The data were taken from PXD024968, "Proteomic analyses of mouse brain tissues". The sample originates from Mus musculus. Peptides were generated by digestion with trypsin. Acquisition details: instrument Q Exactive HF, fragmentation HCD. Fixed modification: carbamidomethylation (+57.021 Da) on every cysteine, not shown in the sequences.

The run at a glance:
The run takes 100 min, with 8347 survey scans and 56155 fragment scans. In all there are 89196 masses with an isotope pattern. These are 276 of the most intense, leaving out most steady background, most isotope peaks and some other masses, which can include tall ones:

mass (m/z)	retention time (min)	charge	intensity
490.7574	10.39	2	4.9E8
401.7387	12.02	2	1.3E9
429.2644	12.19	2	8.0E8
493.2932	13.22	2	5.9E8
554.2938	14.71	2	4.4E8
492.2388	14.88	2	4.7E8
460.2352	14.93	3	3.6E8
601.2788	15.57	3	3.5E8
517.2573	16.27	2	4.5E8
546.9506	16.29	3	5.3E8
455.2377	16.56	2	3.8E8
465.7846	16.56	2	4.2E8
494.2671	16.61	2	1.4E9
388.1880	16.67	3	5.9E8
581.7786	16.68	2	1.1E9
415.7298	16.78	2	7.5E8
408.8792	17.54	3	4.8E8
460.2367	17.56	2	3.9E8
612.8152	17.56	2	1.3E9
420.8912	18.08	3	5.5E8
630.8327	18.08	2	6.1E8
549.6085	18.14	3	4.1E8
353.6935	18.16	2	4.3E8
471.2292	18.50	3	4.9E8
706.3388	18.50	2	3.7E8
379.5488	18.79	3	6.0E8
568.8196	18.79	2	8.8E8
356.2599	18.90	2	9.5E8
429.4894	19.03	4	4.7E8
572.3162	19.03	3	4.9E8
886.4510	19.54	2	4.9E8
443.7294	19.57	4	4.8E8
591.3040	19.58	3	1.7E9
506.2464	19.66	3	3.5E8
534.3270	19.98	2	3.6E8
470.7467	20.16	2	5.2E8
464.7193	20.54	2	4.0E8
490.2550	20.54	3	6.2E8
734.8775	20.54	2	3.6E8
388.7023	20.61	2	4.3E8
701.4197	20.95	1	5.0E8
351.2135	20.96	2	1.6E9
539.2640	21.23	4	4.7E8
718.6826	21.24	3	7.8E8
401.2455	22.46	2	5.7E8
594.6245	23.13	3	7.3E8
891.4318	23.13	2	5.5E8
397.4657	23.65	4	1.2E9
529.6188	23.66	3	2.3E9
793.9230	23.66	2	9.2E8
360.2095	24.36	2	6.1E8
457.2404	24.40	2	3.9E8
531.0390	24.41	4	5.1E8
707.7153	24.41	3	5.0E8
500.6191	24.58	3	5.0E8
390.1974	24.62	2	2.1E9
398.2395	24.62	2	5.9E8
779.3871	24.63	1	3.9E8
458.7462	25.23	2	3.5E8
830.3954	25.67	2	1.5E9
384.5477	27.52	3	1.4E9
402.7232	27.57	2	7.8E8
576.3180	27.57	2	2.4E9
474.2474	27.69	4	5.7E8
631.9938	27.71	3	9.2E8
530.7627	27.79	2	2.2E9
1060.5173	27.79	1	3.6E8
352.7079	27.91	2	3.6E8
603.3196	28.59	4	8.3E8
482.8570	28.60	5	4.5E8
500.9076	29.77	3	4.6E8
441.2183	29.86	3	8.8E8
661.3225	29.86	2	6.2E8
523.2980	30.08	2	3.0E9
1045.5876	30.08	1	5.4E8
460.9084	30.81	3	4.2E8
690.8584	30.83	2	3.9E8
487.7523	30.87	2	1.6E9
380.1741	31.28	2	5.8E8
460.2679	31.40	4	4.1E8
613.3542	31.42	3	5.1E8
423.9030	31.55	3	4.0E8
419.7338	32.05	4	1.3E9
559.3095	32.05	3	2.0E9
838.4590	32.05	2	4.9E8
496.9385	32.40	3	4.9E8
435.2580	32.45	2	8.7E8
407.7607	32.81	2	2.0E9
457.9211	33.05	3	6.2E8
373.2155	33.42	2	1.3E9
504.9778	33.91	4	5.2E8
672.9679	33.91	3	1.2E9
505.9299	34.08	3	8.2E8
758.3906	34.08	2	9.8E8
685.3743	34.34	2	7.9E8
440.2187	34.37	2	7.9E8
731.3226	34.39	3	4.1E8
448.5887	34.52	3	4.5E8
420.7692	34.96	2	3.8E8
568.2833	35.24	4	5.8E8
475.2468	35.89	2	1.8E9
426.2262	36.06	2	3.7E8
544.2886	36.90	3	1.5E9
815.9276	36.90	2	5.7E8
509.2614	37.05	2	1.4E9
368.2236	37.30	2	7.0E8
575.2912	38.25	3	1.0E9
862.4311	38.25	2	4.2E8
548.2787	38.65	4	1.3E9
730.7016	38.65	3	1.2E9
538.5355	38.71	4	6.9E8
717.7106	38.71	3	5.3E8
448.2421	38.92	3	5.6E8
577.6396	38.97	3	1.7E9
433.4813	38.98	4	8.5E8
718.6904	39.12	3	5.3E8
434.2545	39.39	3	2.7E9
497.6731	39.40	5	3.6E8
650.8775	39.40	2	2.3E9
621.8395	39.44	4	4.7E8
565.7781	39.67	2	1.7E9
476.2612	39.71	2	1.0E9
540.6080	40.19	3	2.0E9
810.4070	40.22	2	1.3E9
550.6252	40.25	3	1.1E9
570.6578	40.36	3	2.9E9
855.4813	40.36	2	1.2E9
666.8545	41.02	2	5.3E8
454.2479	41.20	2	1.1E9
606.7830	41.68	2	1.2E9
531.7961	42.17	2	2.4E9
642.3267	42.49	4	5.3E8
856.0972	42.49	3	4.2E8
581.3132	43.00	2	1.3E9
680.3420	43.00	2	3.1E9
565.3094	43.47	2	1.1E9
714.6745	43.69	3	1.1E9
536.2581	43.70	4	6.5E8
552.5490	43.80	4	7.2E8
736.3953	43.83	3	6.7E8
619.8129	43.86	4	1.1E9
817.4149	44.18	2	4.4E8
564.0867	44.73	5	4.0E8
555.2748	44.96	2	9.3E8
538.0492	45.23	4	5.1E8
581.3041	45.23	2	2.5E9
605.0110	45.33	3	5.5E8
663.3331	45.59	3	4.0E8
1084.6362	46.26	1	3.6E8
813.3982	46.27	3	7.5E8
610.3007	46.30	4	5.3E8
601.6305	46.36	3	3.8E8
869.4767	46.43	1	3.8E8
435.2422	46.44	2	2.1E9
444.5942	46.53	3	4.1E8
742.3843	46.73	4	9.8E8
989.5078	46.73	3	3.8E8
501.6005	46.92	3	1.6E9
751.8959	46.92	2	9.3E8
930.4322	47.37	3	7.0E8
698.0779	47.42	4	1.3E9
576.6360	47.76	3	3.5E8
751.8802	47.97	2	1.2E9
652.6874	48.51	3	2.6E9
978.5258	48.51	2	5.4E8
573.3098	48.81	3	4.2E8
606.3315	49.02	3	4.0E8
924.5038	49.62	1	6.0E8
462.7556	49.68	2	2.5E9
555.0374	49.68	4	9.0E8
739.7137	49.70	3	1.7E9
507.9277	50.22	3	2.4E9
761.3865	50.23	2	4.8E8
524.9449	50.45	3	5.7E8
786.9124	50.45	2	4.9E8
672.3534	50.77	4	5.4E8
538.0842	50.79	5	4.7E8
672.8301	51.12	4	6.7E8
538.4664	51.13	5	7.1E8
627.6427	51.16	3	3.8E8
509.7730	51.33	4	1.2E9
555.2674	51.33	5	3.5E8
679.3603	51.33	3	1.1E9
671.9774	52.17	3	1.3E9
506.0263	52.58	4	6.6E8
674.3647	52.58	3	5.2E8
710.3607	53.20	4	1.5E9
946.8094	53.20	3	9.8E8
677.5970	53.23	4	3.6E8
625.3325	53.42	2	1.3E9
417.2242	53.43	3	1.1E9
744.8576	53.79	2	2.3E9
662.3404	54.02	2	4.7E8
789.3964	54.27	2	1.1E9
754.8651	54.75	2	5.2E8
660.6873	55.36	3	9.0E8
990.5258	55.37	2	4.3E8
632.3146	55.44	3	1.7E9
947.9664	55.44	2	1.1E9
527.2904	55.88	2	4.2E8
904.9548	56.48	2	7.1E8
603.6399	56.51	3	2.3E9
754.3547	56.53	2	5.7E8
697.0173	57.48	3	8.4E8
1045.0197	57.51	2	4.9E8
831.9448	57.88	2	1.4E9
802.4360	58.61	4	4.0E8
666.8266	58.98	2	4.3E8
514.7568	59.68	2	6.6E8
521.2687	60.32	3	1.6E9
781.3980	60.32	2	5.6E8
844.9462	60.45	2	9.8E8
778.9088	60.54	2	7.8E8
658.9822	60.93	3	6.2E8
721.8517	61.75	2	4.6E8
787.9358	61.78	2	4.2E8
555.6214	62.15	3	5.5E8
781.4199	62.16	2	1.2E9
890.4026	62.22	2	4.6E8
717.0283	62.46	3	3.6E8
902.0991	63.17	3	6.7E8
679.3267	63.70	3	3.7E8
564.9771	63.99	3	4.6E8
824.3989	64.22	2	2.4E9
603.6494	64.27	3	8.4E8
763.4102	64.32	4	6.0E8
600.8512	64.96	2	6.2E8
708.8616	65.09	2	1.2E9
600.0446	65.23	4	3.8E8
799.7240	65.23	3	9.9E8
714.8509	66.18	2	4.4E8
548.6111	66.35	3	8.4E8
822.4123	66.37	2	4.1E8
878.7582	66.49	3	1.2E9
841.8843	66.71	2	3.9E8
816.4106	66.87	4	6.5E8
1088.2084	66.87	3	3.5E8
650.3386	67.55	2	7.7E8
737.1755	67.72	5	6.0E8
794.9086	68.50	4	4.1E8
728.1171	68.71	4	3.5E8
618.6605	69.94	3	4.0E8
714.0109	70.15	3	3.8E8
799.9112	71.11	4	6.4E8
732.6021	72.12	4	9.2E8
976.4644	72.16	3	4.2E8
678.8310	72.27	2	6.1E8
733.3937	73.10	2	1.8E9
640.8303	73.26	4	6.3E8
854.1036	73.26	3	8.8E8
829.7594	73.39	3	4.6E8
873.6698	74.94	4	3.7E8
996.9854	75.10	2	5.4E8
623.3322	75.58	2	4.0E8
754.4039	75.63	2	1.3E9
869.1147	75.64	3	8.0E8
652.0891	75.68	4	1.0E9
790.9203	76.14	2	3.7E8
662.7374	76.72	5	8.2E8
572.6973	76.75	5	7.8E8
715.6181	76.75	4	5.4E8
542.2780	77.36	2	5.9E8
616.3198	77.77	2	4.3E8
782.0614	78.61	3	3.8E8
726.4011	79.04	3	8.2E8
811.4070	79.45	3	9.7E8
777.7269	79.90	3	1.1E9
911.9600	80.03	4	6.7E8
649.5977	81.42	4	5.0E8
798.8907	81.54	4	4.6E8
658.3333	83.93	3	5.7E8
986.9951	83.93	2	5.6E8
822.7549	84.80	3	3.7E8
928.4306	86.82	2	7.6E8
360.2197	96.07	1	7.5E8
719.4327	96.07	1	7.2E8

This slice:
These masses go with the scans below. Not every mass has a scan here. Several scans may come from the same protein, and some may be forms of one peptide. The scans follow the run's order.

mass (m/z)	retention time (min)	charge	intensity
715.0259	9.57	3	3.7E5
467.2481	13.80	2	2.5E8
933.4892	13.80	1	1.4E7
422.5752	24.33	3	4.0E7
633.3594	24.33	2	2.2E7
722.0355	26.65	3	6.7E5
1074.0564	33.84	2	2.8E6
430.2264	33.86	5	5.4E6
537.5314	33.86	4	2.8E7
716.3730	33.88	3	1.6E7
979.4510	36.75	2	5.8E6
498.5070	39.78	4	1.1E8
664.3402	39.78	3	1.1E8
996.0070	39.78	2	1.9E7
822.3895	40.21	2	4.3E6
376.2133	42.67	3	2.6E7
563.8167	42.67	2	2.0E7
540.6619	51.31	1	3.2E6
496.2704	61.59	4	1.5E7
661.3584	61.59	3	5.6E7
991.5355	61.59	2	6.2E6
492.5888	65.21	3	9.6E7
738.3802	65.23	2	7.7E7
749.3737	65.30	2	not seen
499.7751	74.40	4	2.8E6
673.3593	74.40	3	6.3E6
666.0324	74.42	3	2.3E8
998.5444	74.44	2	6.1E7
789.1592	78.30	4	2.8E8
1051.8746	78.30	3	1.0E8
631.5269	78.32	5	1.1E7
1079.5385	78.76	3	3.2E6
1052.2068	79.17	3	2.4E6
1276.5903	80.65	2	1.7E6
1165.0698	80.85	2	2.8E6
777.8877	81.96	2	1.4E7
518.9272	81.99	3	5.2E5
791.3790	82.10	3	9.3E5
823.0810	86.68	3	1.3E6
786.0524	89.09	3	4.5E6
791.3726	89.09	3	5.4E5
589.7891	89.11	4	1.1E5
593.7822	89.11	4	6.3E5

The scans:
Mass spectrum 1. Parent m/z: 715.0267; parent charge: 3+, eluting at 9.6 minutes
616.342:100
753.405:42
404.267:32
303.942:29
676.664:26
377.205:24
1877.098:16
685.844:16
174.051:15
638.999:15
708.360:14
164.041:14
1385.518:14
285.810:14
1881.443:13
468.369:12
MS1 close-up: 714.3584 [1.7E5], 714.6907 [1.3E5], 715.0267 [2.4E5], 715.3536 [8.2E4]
Leading candidate: no confident match

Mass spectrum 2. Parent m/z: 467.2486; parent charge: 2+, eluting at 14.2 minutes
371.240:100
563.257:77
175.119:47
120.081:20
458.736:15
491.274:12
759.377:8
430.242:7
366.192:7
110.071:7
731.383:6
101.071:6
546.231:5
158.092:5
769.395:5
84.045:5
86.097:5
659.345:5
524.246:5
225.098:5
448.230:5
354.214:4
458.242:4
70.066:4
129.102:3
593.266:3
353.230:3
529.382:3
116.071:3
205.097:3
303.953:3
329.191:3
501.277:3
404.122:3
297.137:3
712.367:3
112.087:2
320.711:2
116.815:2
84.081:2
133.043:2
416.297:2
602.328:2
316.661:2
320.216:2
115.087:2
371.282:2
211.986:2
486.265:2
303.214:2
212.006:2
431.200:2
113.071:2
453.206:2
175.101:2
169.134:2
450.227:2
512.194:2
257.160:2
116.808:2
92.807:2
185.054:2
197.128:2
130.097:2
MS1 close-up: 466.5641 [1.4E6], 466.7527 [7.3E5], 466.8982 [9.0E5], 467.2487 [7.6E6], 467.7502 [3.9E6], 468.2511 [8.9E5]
Leading candidate: FGSRDPVR, 95%
Peaks accounted for:
mz,ion
371.240,y3
563.257,b5
175.119,y1
120.081,Imm-F
458.736,prec-NH3^2
759.377,b7
731.383,a7
546.231,b5-NH3
158.092,y1-NH3
769.395,y7-NH3
448.230,b4
354.214,y3-NH3
458.242,prec-H2O^2
70.066,Imm-P
353.230,y3-H2O
205.097,b2
712.367,y6-NH3
112.087,Imm-R-NH3
486.265,y4
431.200,b4-NH3
169.134,int PV-CO
257.160,y2-NH3
197.128,int PV

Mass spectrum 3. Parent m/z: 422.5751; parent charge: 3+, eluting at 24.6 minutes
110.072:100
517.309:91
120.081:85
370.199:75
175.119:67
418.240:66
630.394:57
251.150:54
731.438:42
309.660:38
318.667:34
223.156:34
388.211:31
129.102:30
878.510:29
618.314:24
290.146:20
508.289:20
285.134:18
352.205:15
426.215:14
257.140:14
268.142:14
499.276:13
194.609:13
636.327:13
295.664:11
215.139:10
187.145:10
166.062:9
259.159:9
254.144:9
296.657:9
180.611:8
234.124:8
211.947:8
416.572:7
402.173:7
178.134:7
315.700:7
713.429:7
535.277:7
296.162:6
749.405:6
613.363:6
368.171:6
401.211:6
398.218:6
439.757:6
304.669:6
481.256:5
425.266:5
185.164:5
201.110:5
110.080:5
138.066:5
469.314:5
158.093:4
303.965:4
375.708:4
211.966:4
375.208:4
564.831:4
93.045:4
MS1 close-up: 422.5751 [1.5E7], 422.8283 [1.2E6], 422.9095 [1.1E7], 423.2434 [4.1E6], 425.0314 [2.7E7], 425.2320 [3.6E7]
Leading candidate: HLHFTLVKDR, 99%
Peaks accounted for:
mz,ion
110.072,Imm-H
517.309,y4
120.081,Imm-F
370.199,b3-H2O
175.119,y1
418.240,y3
630.394,y5
251.150,b2
731.438,y6
309.660,b5-H2O^2
318.667,b5^2
223.156,a2
388.211,b3
878.510,y7
618.314,b5-H2O
290.146,y2
508.289,y8^2
285.134,int HF
257.140,int HF-CO
268.142,b4^2
194.609,b3^2
636.327,b5
215.139,int TL
187.145,int TL-CO
259.159,y4^2
416.572,prec-H2O^3
315.700,y5^2
713.429,y6-H2O
535.277,b4
749.405,b6
613.363,y5-NH3
401.211,y3-NH3
398.218,int LHF
439.757,y7^2
201.110,y3-NH3^2
158.093,y1-NH3
375.208,b6^2
564.831,y9^2

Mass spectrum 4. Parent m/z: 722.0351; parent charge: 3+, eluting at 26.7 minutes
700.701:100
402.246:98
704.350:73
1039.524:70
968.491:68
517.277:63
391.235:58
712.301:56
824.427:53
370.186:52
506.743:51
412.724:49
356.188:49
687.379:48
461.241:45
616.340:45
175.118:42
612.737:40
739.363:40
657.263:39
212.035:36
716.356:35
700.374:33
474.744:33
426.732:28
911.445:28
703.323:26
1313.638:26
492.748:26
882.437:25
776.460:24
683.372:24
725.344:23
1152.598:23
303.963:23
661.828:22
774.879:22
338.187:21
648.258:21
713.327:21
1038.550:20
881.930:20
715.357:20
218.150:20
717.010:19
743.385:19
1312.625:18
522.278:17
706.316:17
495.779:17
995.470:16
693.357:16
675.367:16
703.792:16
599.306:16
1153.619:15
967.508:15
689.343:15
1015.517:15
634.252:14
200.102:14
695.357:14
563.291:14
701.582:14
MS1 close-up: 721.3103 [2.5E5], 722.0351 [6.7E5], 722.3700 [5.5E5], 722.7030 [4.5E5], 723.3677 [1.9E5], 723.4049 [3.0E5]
Leading candidate: RINM[Oxidation]AHLCIAGSHAVN[Deamidated]GVAR, 98%
Peaks accounted for:
mz,ion
700.701,prec-CH4SO^3
402.246,y4
704.350,y14-H2O^2
1039.524,y11
968.491,y10
517.277,y5
824.427,y8
370.186,b6^2
506.743,b8^2
412.724,y8^2
687.379,y7
616.340,y6
175.118,y1
739.363,b6
716.356,prec-NH3^3
426.732,b7^2
1313.638,y13+i
882.437,b16^2+i
1152.598,y12
661.828,b12-H2O^2
774.879,b14^2
881.930,b16^2
1312.625,y13
995.470,b8-NH3
675.367,b6-CH4SO
599.306,y6-NH3
563.291,b9^2

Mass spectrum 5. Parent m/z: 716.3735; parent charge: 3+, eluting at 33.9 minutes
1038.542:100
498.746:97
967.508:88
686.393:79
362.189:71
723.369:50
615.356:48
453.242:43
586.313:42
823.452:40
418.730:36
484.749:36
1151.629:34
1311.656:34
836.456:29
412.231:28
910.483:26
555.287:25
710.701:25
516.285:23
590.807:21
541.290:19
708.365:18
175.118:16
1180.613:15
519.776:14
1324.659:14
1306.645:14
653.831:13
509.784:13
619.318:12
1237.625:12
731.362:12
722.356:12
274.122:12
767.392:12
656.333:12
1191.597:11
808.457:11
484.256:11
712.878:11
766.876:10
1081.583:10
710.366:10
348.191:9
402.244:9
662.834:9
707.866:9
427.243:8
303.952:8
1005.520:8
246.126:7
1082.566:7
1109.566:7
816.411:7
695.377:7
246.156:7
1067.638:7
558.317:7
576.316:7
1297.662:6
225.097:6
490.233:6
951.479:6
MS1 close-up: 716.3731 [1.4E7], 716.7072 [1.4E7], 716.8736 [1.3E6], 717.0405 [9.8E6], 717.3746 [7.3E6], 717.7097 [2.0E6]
Leading candidate: RINMAHLCIAGSHAVNGVAR, 99%
Peaks accounted for:
mz,ion
1038.542,y11
498.746,b8^2
967.508,y10
686.393,y7
362.189,b6^2
723.369,b6
615.356,y6
586.313,b5
823.452,y8
418.730,b7^2
1151.629,y12
1311.656,y13
836.456,b7
412.231,y8^2
910.483,y9
555.287,b9^2
710.701,prec-NH3^3
516.285,y5
590.807,b10^2
175.118,y1
1180.613,b10
519.776,y11^2
1324.659,b12
1306.645,b12-H2O
653.831,b12-H2O^2
619.318,b11^2
1237.625,b11
731.362,b13^2
722.356,b13-H2O^2
274.122,int LC
656.333,y13^2
808.457,a7
484.256,y10^2
712.878,y14^2
766.876,b14^2
710.366,prec-H2O^3
402.244,y4
662.834,b12^2
246.126,int LC-CO
1109.566,b9
816.411,b15^2
695.377,a6
246.156,y2
558.317,a5
576.316,y12^2
225.097,int SH
490.233,b8-NH3^2
951.479,b18^2

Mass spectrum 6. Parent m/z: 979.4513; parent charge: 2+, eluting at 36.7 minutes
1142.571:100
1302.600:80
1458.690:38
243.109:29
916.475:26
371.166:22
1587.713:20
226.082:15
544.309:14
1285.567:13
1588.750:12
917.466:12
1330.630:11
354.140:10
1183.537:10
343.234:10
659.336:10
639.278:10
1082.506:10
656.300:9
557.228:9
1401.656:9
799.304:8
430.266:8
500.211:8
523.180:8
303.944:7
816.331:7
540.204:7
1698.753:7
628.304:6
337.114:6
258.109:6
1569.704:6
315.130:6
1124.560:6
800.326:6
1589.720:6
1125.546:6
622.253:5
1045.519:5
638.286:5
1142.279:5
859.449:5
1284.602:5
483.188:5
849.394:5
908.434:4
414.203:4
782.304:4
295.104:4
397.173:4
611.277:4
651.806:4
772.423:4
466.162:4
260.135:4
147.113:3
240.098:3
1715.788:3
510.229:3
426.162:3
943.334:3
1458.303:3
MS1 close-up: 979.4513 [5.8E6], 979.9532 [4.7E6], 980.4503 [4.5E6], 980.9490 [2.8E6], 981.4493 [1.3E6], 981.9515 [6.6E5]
Leading candidate: NQQEGVCPEGSIDNSPVK, 99%
Peaks accounted for:
mz,ion
1142.571,y11
1302.600,y12
1458.690,y14
243.109,b2
916.475,y9
371.166,b3
226.082,b2-NH3
544.309,y5
1285.567,y12-NH3
354.140,b3-NH3
343.234,y3
659.336,y6
639.278,b6-NH3
656.300,b6
557.228,b5
1401.656,y13
799.304,b7-NH3
430.266,y4
500.211,b4
816.331,b7
540.204,b5-NH3
1698.753,y16-NH3
628.304,a6
258.109,int QE
315.130,int QEG
1124.560,y11-H2O
1125.546,y11-NH3
1045.519,y10
638.286,b6-H2O
859.449,y8
483.188,b4-NH3
849.394,y16-H2O^2
651.806,y12^2
772.423,y7
147.113,y1
240.098,int QE-H2O
1715.788,y16

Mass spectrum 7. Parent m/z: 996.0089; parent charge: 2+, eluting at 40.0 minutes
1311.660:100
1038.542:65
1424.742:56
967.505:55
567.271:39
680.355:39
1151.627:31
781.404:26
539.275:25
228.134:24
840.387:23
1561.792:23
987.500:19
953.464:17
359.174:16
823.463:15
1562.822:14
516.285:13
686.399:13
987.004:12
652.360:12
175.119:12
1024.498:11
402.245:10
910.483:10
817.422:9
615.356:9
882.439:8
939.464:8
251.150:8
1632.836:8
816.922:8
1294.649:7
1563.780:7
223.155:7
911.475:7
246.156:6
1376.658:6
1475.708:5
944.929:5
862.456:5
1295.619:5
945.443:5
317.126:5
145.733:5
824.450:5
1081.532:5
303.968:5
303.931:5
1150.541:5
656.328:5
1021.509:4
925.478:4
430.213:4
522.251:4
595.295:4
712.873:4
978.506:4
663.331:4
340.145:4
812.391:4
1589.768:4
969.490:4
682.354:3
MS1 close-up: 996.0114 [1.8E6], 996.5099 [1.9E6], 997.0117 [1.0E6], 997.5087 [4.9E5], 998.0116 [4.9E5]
Compared with scan 5, the neutral mass is about 156.10 Da lighter. Shared peaks include scan 5's y7, y9, y10, y11, y12, y13, y13^2 and y14^2. Shifted by that mass: scan 5's b5 to 430.213 (b4 here), b6 to 567.271 (b5 here), b7 to 680.355 (b6 here), b9 to 953.464 (b8 here), b10 to 1024.498 (b9 here).
Leading candidate: INMAHLCIAGSHAVNGVAR, 99%
Peaks accounted for:
mz,ion
1311.660,y13
1038.542,y11
1424.742,y14
967.505,y10
567.271,b5
680.355,b6
1151.627,y12
781.404,y15^2
539.275,a5
228.134,b2
840.387,b7
1561.792,y15
987.500,prec-NH3^2
953.464,b8
359.174,b3
516.285,y5
686.399,y7
987.004,prec-H2O^2
652.360,a6
175.119,y1
1024.498,b9
402.245,y4
910.483,y9
817.422,y16^2+i
615.356,y6
882.439,y17^2
939.464,y18^2
251.150,int HL
1632.836,y16
816.922,y16^2
223.155,int HL-CO
246.156,y2
1376.658,b13
317.126,int NMA
1081.532,b10
1150.541,b11-H2O
656.328,y13^2
1021.509,y11-NH3
925.478,a8
430.213,b4
712.873,y14^2
663.331,b6-NH3
340.145,int MAH
812.391,a7
1589.768,b15

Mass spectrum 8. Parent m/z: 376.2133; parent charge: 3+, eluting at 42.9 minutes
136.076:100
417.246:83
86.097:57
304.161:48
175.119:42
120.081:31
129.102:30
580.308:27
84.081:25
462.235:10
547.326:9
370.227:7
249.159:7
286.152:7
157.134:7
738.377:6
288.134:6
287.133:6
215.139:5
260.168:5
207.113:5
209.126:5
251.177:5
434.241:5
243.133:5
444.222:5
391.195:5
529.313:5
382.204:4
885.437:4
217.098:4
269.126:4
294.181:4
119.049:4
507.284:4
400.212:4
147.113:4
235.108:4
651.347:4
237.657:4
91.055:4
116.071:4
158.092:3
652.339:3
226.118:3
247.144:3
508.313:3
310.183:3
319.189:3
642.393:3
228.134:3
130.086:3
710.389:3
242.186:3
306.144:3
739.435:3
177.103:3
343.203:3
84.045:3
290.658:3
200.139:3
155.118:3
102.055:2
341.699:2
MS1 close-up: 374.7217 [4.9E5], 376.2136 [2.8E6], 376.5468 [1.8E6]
Leading candidate: LKFSAYLER, 99%
Peaks accounted for:
mz,ion
136.076,Imm-Y
417.246,y3
86.097,Imm-L/I
304.161,y2
175.119,y1
120.081,Imm-F
580.308,y4
84.081,Imm-K-NH3
547.326,b5
286.152,y2-H2O
738.377,y6
288.134,int FSA-H2O
287.133,y2-NH3
215.139,int LE-CO
207.113,int FS-CO
209.126,y3^2
434.241,int KFSA
243.133,int LE
529.313,b5-H2O
217.098,int FS-H2O
235.108,int FS
651.347,y5
158.092,y1-NH3
710.389,b6
242.186,b2
306.144,int FSA
84.045,Imm-E-H2O
290.658,y4^2
102.055,Imm-E

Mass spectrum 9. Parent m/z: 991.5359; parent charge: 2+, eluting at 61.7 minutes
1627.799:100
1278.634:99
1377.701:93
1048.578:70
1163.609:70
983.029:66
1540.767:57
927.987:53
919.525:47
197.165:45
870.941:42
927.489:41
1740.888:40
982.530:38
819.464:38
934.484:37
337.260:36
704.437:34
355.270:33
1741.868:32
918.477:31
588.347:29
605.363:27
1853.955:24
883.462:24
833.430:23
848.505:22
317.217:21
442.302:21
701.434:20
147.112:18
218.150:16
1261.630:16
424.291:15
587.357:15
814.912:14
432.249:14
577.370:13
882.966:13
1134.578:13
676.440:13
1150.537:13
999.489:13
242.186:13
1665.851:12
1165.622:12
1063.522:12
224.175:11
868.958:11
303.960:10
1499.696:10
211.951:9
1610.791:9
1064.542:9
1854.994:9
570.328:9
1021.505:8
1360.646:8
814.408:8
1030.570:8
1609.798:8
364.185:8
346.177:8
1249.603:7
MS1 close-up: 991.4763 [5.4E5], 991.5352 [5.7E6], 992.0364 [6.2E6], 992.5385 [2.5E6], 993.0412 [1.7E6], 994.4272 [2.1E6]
Leading candidate: KLLSYVDDEAFIRDVAK, 99%
Peaks accounted for:
mz,ion
1627.799,y14
1278.634,y11
1377.701,y12
1048.578,y9
1163.609,y10
983.029,prec-NH3^2
1540.767,y13
927.987,y16^2+i
919.525,y8
870.941,y15^2
927.489,y16^2
1740.888,y15
982.530,prec-H2O^2
819.464,b7
934.484,b8
337.260,b3-H2O
704.437,b6
355.270,b3
918.477,b16^2
588.347,y5
605.363,b5
1853.955,y16
883.462,b15^2+i
833.430,b14^2
848.505,y7
317.217,y3
442.302,b4
701.434,y6
147.112,y1
218.150,y2
1261.630,y11-NH3
424.291,b4-H2O
587.357,b5-H2O
814.912,y14^2+i
432.249,y4
577.370,a5
882.966,b15^2
1134.578,b10
676.440,a6
242.186,b2
1665.851,b14
1063.522,b9
224.175,b2-H2O
1610.791,y14-NH3
570.328,y5-H2O
814.408,y14^2
1030.570,y9-H2O
1609.798,y14-H2O
364.185,int LSY
346.177,int LSY-H2O

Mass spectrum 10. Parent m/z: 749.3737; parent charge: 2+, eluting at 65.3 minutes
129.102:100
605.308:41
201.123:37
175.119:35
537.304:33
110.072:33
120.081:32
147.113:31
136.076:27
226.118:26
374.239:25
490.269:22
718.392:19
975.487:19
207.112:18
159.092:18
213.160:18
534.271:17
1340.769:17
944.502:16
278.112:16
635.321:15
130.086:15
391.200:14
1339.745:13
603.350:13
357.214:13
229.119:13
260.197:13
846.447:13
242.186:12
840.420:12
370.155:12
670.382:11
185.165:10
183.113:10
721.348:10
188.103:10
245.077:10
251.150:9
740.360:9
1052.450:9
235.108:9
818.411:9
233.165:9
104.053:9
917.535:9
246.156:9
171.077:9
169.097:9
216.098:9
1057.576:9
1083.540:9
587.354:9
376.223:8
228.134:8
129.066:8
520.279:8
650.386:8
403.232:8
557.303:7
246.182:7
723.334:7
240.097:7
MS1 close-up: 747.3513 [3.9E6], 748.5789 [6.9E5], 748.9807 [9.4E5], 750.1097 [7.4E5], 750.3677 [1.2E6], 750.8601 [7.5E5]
Leading candidate: LDWDKAWDVTVK plus a sodium ion in place of a proton (+21.982 Da), site not determined, 75%
Peaks accounted for:
mz,ion
129.102,y1-H2O
201.123,a2
147.113,y1
159.092,Imm-W
635.321,y10^2
130.086,y1-NH3
229.119,b2
840.420,y7
740.360,prec-H2O^2
1052.450,b8
1083.540,y9
246.182,y2

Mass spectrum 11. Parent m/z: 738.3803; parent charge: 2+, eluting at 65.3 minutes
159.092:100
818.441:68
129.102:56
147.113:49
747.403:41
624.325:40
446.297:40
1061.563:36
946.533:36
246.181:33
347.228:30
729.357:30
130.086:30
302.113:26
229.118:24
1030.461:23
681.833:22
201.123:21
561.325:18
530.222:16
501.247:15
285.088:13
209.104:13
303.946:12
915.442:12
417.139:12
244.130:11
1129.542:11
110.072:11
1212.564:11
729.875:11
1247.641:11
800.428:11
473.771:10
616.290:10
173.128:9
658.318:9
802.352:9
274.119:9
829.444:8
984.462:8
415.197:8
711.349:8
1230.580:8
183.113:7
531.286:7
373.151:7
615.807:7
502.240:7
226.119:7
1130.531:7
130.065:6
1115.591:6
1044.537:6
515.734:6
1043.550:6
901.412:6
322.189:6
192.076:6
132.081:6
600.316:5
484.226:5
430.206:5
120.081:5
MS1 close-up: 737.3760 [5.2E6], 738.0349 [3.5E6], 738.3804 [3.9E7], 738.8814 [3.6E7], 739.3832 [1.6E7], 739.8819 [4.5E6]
Leading candidate: LDWDKAWDVTVK, 99%
Peaks accounted for:
mz,ion
159.092,Imm-W
818.441,y7
129.102,y1-H2O
147.113,y1
747.403,y6
624.325,y10^2
446.297,y4
1061.563,y9
946.533,y8
246.181,y2
347.228,y3
729.357,b6
130.086,y1-NH3
302.113,int DW
229.118,b2
1030.461,b8
681.833,y11^2
201.123,a2
561.325,y5
530.222,b4
501.247,int WDKA
915.442,b7
417.139,int DWD
244.130,int DK
1212.564,b10-H2O
1247.641,y10
800.428,y7-H2O
473.771,y8^2
658.318,b5
274.119,int DW-CO
415.197,b3
711.349,b6-H2O
1230.580,b10
531.286,y9^2
373.151,int AWD
615.807,y10-NH3^2
1044.537,y9-NH3
515.734,b8^2
1043.550,y9-H2O
430.206,int WDK

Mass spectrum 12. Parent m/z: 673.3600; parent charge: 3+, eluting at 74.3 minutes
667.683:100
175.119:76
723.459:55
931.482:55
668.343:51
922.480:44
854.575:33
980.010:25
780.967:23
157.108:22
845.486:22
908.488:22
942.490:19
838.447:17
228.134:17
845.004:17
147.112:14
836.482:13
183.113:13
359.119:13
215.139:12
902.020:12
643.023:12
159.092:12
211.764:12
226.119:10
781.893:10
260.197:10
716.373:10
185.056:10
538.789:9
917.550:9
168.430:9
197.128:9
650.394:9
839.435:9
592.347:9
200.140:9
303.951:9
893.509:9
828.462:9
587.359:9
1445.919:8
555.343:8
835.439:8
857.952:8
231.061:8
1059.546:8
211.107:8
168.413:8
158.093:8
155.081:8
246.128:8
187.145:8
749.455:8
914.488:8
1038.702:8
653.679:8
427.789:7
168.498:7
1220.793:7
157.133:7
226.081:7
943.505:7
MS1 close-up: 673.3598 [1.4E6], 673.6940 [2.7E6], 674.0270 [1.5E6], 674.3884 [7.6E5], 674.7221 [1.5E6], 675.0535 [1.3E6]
Leading candidate: RWLVLCNPGLAEVIAER plus a sodium ion in place of a proton (+21.982 Da), site not determined, 90%
Peaks accounted for:
mz,ion
667.683,prec-NH3^3
175.119,y1
931.482,y16^2
922.480,y8
157.108,y1-H2O
942.490,b7
838.447,y15^2
159.092,Imm-W
781.893,y14^2
716.373,b12^2
538.789,y10^2
828.462,b6
587.359,y5
555.343,b4
857.952,b15^2
1059.546,y10-NH3
158.093,y1-NH3

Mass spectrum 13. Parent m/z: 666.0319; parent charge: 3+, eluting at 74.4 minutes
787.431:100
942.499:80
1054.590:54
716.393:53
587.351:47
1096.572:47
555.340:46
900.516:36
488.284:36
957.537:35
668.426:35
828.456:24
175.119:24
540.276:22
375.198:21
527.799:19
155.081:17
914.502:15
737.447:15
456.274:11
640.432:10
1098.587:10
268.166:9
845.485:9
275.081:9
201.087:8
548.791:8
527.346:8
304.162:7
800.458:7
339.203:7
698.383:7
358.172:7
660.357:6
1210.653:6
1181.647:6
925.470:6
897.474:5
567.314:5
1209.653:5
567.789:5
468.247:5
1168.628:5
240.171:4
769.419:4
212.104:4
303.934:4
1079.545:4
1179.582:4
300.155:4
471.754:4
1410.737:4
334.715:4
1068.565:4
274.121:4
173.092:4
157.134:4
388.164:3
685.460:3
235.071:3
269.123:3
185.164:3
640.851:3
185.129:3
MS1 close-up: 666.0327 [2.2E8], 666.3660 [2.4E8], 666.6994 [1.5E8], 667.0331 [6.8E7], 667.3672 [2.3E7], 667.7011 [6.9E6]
Relative to scan 12, the neutral mass is about 21.98 Da lighter. The peaks in common include that scan's b4, b6, b7, y1 and y5. Shifted by that mass, divided by the ion's charge: scan 12's y8 to 900.516, y10^2 to 527.799.
Leading candidate: RWLVLCNPGLAEVIAER, 99%
Peaks accounted for:
mz,ion
787.431,y7
942.499,b7
1054.590,y10
716.393,y6
587.351,y5
1096.572,b9
555.340,b4
900.516,y8
488.284,y4
957.537,y9
668.426,b5
828.456,b6
175.119,y1
540.276,b9-NH3^2
375.198,y3
527.799,y10^2
155.081,int PG
914.502,a7
456.274,b3
640.432,a5
268.166,int PGL
275.081,int CN
201.087,int AE
548.791,b9^2
527.346,a4
304.162,y2
800.458,a6
339.203,int PGLA
698.383,y6-H2O
358.172,y3-NH3
660.357,prec-NH3^3
1210.653,b10+i
925.470,b7-NH3
567.314,int PGLAEV
1209.653,b10
468.247,int PGLAE
1168.628,y11
769.419,y7-H2O
212.104,int NP
1079.545,b9-NH3
300.155,int AEV
471.754,b7^2
334.715,b5^2
274.121,int LC
173.092,int AE-CO
157.134,int LA-CO
388.164,int LCN
269.123,int NPG
640.851,b11^2
185.129,int LA

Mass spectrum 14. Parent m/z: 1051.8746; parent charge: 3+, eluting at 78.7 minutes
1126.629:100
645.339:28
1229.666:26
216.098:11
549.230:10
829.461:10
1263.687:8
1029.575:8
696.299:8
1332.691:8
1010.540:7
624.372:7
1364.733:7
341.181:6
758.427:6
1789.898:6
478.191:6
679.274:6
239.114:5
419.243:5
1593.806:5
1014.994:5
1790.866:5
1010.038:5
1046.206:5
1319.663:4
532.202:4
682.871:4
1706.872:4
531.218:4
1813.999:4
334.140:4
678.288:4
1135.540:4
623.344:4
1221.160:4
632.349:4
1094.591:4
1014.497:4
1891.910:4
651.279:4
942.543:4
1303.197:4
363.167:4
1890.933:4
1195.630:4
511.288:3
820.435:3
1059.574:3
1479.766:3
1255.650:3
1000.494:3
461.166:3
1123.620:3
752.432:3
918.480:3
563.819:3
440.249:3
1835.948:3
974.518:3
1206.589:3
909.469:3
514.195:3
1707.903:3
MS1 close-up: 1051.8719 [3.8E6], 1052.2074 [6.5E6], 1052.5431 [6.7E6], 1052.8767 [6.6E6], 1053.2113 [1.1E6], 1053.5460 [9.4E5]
Leading candidate: TNFDAFPDKVAIQLNDTHPSLAIPELMR, 99%
Peaks accounted for:
mz,ion
1126.629,y10
645.339,y5
1229.666,y22^2
216.098,b2
549.230,b5
829.461,y7
1263.687,y11
1029.575,y9
696.299,b6
1010.540,y18^2+i
624.372,int PDKVAI
1364.733,y12
341.181,int PDK
758.427,y6
478.191,b4
679.274,b6-NH3
239.114,int TH
419.243,y3
1593.806,y14
1014.994,b18^2+i
1010.038,y18^2
1046.206,prec-NH3^3
1319.663,b12
532.202,b5-NH3
682.871,y12^2
531.218,b5-H2O
334.140,int FDA
678.288,b6-H2O
1135.540,b10
623.344,y11-H2O^2
632.349,y11^2
1014.497,b18^2
942.543,y8
1303.197,y23^2
363.167,b3
1890.933,b17
511.288,int PDKVA
1059.574,y19^2
1479.766,y13
461.166,b4-NH3
1123.620,y20^2
563.819,y10^2
440.249,int PDKV
974.518,y17^2
1206.589,b11
909.469,y16-NH3^2

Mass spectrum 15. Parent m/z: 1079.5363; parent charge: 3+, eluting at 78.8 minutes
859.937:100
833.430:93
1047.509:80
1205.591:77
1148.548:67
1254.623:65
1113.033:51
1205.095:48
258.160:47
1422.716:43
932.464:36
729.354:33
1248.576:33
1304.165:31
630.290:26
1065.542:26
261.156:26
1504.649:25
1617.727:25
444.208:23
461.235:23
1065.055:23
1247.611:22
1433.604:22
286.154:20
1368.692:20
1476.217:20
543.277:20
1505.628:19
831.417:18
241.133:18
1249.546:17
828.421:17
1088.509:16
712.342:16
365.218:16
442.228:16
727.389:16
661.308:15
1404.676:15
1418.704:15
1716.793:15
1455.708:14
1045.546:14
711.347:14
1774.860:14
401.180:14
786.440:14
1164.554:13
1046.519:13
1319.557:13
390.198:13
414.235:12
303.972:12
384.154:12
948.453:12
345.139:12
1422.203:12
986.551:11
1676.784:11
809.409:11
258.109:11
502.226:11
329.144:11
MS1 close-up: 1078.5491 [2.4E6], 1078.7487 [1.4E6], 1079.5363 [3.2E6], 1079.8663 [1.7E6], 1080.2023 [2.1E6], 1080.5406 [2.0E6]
Leading candidate: WVDTQVVLAMPYDTPVPGYRN[Deamidated]NVVNTMR, 75%; else WVDTQVVLAMPYDTPVPGYRNN[Deamidated]VVNTMR, 10%; else WVDTQVVLAMPYDTPVPGYRNNVVN[Deamidated]TMR, 10%
Too few site-determining ions to place the modification firmly.
Fragments explained for the leading candidate:
mz,ion
859.937,y15^2
833.430,y7
1047.509,y18^2
1205.591,y21^2+i
1148.548,y20^2
1254.623,y22^2
1113.033,y19^2
1205.095,y21^2
258.160,a2
729.354,b6
1304.165,y23^2
630.290,b5
444.208,int VDTQ
286.154,b2
1476.217,y26^2
828.421,b7
712.342,b6-NH3
1404.676,y12-NH3
1418.704,y25^2
711.347,y12^2
401.180,b3
414.235,int VVNT
948.453,y8
345.139,int DTQ
809.409,y14^2
502.226,b4
329.144,int N[Deamidated]NV

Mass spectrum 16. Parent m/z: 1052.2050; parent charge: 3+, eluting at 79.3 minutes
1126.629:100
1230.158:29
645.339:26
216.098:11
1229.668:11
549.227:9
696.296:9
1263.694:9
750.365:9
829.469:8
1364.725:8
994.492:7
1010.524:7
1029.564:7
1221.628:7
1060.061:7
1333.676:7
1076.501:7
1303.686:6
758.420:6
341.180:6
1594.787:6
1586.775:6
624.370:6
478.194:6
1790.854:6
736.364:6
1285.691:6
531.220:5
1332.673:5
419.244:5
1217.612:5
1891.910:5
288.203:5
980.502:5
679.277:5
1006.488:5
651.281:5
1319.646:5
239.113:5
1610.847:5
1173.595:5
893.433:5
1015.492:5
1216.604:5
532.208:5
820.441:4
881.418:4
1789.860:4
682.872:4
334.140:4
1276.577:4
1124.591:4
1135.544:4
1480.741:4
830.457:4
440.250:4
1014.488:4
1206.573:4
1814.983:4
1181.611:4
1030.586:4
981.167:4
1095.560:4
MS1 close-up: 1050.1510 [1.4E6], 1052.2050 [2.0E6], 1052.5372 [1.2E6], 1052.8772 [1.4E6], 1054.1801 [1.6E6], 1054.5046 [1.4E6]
Against scan 14, the neutral mass is about 0.99 Da heavier. Recurring here: that scan's y5, y6, y7, y9, y10, y11, y12 and y12^2. Shifted by that mass, divided by the ion's charge: scan 14's b17 to 1891.910, y14 to 1594.787, y18^2 to 1010.524, y19^2 to 1060.061, y22^2 to 1230.158.
Leading candidate: TNFDAFPDKVAIQLN[Deamidated]DTHPSLAIPELMR, 85%
Peaks accounted for:
mz,ion
1126.629,y10
1230.158,y22^2
645.339,y5
216.098,b2
549.227,b5
696.296,b6
1263.694,y11
829.469,y7
1364.725,y12
1010.524,y18^2
1029.564,y9
1221.628,y22-NH3^2
1060.061,y19^2
1303.686,y23^2
758.420,y6
341.180,int PDK
1594.787,y14
624.370,int PDKVAI
478.194,b4
1790.854,b16
531.220,b5-H2O
419.244,y3
1891.910,b17
980.502,y26^3
679.277,b6-NH3
1006.488,b18-NH3^2
1319.646,b12
239.113,int TH
532.208,b5-NH3
682.872,y12^2
334.140,int FDA
1135.544,b10
440.250,int PDKV
1206.573,b11
1181.611,y21^2

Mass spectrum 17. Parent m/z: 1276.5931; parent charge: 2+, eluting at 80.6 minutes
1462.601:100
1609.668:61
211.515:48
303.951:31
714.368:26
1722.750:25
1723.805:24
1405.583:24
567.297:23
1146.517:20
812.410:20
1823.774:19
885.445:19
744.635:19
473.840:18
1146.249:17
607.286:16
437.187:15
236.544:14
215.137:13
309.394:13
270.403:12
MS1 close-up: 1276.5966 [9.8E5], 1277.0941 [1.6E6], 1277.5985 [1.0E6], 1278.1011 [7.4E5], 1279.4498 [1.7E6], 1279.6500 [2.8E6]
Leading candidate: AVLTSQETLFGGSDCTGNFCLFK, 90%
Peaks accounted for:
mz,ion
1462.601,y13
1609.668,y14
714.368,y5
1722.750,y15
1405.583,y12
567.297,y4
1146.517,y9
812.410,b8-H2O
1823.774,y16
885.445,y7
215.137,int LT

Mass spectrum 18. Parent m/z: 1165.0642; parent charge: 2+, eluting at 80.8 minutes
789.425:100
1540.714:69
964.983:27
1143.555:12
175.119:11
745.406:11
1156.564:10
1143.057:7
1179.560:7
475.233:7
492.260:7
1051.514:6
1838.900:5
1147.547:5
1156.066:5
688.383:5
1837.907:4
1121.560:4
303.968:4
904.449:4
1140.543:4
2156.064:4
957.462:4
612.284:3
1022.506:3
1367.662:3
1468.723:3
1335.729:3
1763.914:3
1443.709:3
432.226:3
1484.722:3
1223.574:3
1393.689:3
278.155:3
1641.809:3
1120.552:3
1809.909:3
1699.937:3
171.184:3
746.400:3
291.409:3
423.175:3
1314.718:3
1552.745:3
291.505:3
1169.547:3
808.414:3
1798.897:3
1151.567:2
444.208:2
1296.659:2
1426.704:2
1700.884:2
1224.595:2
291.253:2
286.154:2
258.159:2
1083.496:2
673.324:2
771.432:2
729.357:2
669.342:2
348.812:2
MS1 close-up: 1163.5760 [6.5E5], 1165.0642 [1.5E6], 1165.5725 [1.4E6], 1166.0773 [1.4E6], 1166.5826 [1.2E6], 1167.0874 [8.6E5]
Leading candidate: not identified

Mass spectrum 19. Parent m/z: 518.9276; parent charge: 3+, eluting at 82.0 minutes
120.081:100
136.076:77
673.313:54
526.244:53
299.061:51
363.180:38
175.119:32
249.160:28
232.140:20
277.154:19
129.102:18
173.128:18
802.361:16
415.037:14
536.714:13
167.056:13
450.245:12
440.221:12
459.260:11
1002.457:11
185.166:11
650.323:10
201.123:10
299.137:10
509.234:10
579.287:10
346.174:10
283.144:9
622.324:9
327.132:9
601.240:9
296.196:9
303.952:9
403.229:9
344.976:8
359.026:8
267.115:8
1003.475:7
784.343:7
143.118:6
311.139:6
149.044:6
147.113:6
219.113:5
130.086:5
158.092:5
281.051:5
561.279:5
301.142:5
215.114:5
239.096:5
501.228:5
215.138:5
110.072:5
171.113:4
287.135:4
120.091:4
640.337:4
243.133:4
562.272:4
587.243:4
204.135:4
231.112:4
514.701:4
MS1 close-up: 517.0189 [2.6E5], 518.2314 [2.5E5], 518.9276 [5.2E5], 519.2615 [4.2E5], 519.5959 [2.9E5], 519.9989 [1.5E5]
Leading candidate: IYYLSLEFYMGR, 99%
Peaks accounted for:
mz,ion
120.081,Imm-F
136.076,Imm-Y
673.313,y5
526.244,y4
363.180,y3
175.119,y1
249.160,a2
232.140,y2
277.154,b2
173.128,int LS-CO
802.361,y6
440.221,b3
1002.457,y8
201.123,int LS
299.137,int YY-CO
283.144,int FY-CO
622.324,b5-H2O
327.132,int YY
784.343,y6-H2O
311.139,int FY
158.092,y1-NH3
215.114,y2-NH3
215.138,int LE-CO
640.337,b5
243.133,int LE

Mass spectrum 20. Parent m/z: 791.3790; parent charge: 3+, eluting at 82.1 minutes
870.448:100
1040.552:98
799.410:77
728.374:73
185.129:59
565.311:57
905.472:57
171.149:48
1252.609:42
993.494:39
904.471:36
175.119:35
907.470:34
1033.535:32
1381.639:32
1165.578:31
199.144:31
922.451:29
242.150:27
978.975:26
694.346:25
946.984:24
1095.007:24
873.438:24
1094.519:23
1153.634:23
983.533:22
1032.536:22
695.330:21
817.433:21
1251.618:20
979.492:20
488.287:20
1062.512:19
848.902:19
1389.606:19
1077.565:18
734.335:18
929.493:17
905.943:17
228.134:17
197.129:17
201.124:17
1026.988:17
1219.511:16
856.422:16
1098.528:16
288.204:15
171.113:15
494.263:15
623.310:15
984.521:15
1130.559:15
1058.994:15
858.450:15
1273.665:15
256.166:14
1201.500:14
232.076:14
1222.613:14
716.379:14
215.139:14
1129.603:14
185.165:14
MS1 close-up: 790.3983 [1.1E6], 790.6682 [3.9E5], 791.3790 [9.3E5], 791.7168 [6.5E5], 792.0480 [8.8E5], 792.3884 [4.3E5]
Leading candidate: LAACFLDSMATLGLAAYGYGIR, carrying a potassium ion in place of a proton (+37.956 Da) at an undetermined site, 90%
Peaks accounted for:
mz,ion
870.448,y8
1040.552,y10
799.410,y7
728.374,y6
185.129,b2
565.311,y5
175.119,y1
242.150,int GLA
978.975,y18^2
1094.519,y20^2
1153.634,y11
983.533,y9
848.902,y16^2
1389.606,b13
197.129,int TL-H2O
288.204,y2
171.113,int LG
1058.994,y19^2
256.166,b3
232.076,int AC
215.139,int TL

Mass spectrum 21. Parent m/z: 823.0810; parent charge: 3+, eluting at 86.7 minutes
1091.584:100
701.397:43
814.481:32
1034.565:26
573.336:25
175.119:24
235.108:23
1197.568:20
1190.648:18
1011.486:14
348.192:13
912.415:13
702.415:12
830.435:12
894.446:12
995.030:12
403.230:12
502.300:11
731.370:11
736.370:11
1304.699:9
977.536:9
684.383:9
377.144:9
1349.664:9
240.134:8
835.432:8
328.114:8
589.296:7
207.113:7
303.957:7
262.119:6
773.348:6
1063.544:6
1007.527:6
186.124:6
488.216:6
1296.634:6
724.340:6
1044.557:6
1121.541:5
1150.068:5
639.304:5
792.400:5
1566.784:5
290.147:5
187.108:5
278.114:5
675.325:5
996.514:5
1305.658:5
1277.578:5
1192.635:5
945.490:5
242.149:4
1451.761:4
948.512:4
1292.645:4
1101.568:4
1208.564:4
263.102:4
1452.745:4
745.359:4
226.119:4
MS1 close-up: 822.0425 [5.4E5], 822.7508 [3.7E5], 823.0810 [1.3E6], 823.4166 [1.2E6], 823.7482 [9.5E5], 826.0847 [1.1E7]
Leading candidate: APN[Deamidated]DFNLKDFNVGGYIQAVLDR, 55%; else APNDFN[Deamidated]LKDFNVGGYIQAVLDR, 40%
Too few site-determining ions to place the modification firmly.
Fragments explained for the leading candidate:
mz,ion
1091.584,y10
701.397,y6
814.481,y7
1034.565,y9
573.336,y5
175.119,y1
235.108,int DF-CO
1190.648,y11
403.230,y3
502.300,y4
1304.699,y12
977.536,y8
377.144,int DFN
328.114,int PN[Deamidated]D
262.119,int FN
773.348,b7
1150.068,y20^2
639.304,b11^2
1566.784,y14
290.147,y2
278.114,int GGY
1277.578,b11
242.149,int IQ
1451.761,y13
263.102,int DF

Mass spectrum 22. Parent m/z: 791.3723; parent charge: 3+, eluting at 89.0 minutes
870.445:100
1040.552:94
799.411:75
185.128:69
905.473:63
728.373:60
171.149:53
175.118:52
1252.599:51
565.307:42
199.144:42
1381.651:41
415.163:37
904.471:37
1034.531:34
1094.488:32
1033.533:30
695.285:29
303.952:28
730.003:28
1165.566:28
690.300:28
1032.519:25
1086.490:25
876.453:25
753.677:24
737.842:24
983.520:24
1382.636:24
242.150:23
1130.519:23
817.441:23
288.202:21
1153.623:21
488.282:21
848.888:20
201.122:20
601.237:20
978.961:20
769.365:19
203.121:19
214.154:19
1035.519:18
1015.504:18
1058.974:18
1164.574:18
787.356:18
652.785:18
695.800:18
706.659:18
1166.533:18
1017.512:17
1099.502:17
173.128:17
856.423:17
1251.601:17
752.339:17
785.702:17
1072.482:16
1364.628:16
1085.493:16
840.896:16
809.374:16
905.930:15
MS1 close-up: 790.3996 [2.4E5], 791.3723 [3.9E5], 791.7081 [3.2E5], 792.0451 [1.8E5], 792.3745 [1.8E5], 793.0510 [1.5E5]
The same precursor as scan 20, but 7 min later. A modification may sit on another residue here, which would move the fragments between the two sites. Shared peaks include that scan's y7, y8, y9, y10, y11, y16^2, y18^2 and y19^2.
Leading candidate: LAACFLDSMATLGLAAYGYGIR plus a calcium ion in place of two protons (+37.947 Da), site not determined, 90%
Peaks accounted for:
mz,ion
870.445,y8
1040.552,y10
799.411,y7
185.128,b2
728.373,y6
175.118,y1
565.307,y5
1094.488,y20^2
730.003,y20^3
753.677,y21^3
983.520,y9
242.150,int GLA
288.202,y2
1153.623,y11
848.888,y16^2
978.961,y18^2
1058.974,y19^2
785.702,prec-NH3^3
1085.493,y20-H2O^2

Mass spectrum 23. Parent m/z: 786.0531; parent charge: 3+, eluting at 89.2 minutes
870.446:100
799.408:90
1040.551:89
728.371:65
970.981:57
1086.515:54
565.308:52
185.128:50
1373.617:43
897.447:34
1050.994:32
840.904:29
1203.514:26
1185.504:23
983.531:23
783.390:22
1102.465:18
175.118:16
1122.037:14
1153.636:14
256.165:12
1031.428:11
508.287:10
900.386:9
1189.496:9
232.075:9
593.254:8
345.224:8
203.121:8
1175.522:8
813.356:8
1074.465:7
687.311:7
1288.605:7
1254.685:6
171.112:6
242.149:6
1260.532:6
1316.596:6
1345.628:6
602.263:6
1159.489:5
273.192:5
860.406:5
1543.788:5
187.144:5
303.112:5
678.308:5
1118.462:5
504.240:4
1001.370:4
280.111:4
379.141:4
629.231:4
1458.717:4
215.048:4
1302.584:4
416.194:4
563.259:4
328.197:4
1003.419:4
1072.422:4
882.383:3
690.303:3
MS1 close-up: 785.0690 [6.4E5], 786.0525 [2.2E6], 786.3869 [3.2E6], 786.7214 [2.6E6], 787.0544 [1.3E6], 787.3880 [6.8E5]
Compared with scan 22, the neutral mass is about 15.96 Da lighter. Recurring here: scan 22's y1, y5, y6, y7, y8, y9, y10 and y11. Shifted by that mass, divided by the ion's charge: scan 22's y16^2 to 840.904, y18^2 to 970.981, y19^2 to 1050.994, y20^2 to 1086.515.
Leading candidate: LAACFLDSMATLGLAAYGYGIR and a sodium ion in place of a proton (+21.982 Da), position not fixed by the fragments, 90%
Peaks accounted for:
mz,ion
870.446,y8
799.408,y7
1040.551,y10
728.371,y6
970.981,y18^2
1086.515,y20^2
565.308,y5
185.128,b2
1373.617,b13
897.447,y17^2
1050.994,y19^2
840.904,y16^2
1203.514,b11
1185.504,b11-H2O
983.531,y9
1102.465,b10
175.118,y1
1122.037,y21^2
1153.636,y11
256.165,b3
1031.428,b9
508.287,y4
900.386,b8
232.075,int AC
345.224,y3
1175.522,a11
813.356,b7
1074.465,a10
1288.605,a12
1254.685,y12
171.112,int LG
242.149,int GLA
1316.596,b12
1345.628,a13
1543.788,y15
303.112,int AAC
379.141,int ACF
416.194,b4
563.259,b5
328.197,y3-NH3
882.383,b8-H2O

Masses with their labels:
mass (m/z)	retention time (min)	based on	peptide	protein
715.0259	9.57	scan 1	not assigned	-
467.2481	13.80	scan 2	FGSRDPVR	Pygm
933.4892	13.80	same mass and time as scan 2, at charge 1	FGSRDPVR	Pygm
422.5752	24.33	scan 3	HLHFTLVKDR	Pygm (or a close relative)
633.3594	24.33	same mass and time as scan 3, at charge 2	HLHFTLVKDR	Pygm (or a close relative)
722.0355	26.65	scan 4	RINM[Oxidation]AHLCIAGSHAVN[Deamidated]GVAR	Pygm
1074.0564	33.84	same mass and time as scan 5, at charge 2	RINMAHLCIAGSHAVNGVAR	Pygm
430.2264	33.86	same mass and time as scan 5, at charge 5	RINMAHLCIAGSHAVNGVAR	Pygm
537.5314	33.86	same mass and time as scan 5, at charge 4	RINMAHLCIAGSHAVNGVAR	Pygm
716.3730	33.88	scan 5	RINMAHLCIAGSHAVNGVAR	Pygm
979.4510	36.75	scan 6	NQQEGVCPEGSIDNSPVK	Tf
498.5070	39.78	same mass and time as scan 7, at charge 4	INMAHLCIAGSHAVNGVAR	Pygm
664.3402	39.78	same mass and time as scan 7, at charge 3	INMAHLCIAGSHAVNGVAR	Pygm
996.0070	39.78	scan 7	INMAHLCIAGSHAVNGVAR	Pygm
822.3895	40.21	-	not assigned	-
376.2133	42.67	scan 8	LKFSAYLER	Pygm
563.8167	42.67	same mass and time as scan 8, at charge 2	LKFSAYLER	Pygm
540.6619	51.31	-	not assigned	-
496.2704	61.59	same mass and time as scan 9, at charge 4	KLLSYVDDEAFIRDVAK	Pygm
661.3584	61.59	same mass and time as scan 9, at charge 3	KLLSYVDDEAFIRDVAK	Pygm
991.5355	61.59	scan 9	KLLSYVDDEAFIRDVAK	Pygm
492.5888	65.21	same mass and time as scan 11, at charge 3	LDWDKAWDVTVK	Pygm
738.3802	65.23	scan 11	LDWDKAWDVTVK	Pygm
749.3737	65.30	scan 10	LDWDKAWDVTVK with a sodium ion in place of a proton (+21.982 Da) (unlocalised) (uncertain)	Pygm, if the peptide is right
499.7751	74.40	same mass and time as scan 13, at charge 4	RWLVLCNPGLAEVIAER	Pygm
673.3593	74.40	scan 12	RWLVLCNPGLAEVIAER + a sodium ion in place of a proton (+21.982 Da) (site open)	Pygm
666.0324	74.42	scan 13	RWLVLCNPGLAEVIAER	Pygm
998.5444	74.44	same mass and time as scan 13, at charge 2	RWLVLCNPGLAEVIAER	Pygm
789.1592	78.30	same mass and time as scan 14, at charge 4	TNFDAFPDKVAIQLNDTHPSLAIPELMR	Pygm
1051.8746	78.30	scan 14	TNFDAFPDKVAIQLNDTHPSLAIPELMR	Pygm
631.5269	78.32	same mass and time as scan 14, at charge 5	TNFDAFPDKVAIQLNDTHPSLAIPELMR	Pygm
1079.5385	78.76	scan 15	WVDTQVVLAMPYDTPVPGYRN[Deamidated]NVVNTMR (site uncertain)	Pygm
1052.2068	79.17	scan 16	TNFDAFPDKVAIQLN[Deamidated]DTHPSLAIPELMR	Pygm
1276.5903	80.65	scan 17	AVLTSQETLFGGSDCTGNFCLFK	Tf
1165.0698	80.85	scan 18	not assigned	-
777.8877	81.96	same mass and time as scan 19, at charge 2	IYYLSLEFYMGR	Pygm (or a close relative)
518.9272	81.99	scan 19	IYYLSLEFYMGR	Pygm (or a close relative)
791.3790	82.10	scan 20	LAACFLDSMATLGLAAYGYGIR + a potassium ion in place of a proton (+37.956 Da) (site open)	Pygm (or a close relative)
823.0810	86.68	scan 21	APN[Deamidated]DFNLKDFNVGGYIQAVLDR (site uncertain)	Pygm
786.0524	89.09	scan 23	LAACFLDSMATLGLAAYGYGIR + a sodium ion in place of a proton (+21.982 Da) (site open)	Pygm (or a close relative)
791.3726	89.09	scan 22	LAACFLDSMATLGLAAYGYGIR + a calcium ion in place of two protons (+37.947 Da) (site open)	Pygm (or a close relative)
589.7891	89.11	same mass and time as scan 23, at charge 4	LAACFLDSMATLGLAAYGYGIR with a sodium ion in place of a proton (+21.982 Da); the site is not settled	Pygm (or a close relative)
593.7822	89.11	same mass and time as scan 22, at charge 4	LAACFLDSMATLGLAAYGYGIR with a calcium ion in place of two protons (+37.947 Da) (unlocalised)	Pygm (or a close relative)

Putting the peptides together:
- Scans 2, 3, 4, 5, 7, 8, 9, 11, 12, 13, 14, 15, 16, 19, 20, 21, 22 and 23: 13 peptides of Glycogen phosphorylase, muscle form (Pygm, Q9WUB3). These scans cover residues 35-44, 83-94, 140-161, 216-243, 249-270, 317-352, 360-371, 439-458, 491-507, 521-537 and 544-552 of its 842 residues. 3 of the peptides could also come from a close relative. Scan 10 may belong here too.
- Scans 6 and 17: 2 peptides of Serotransferrin (Tf, Q921I1). These scans cover residues 344-361 and 619-641 of its 697 residues.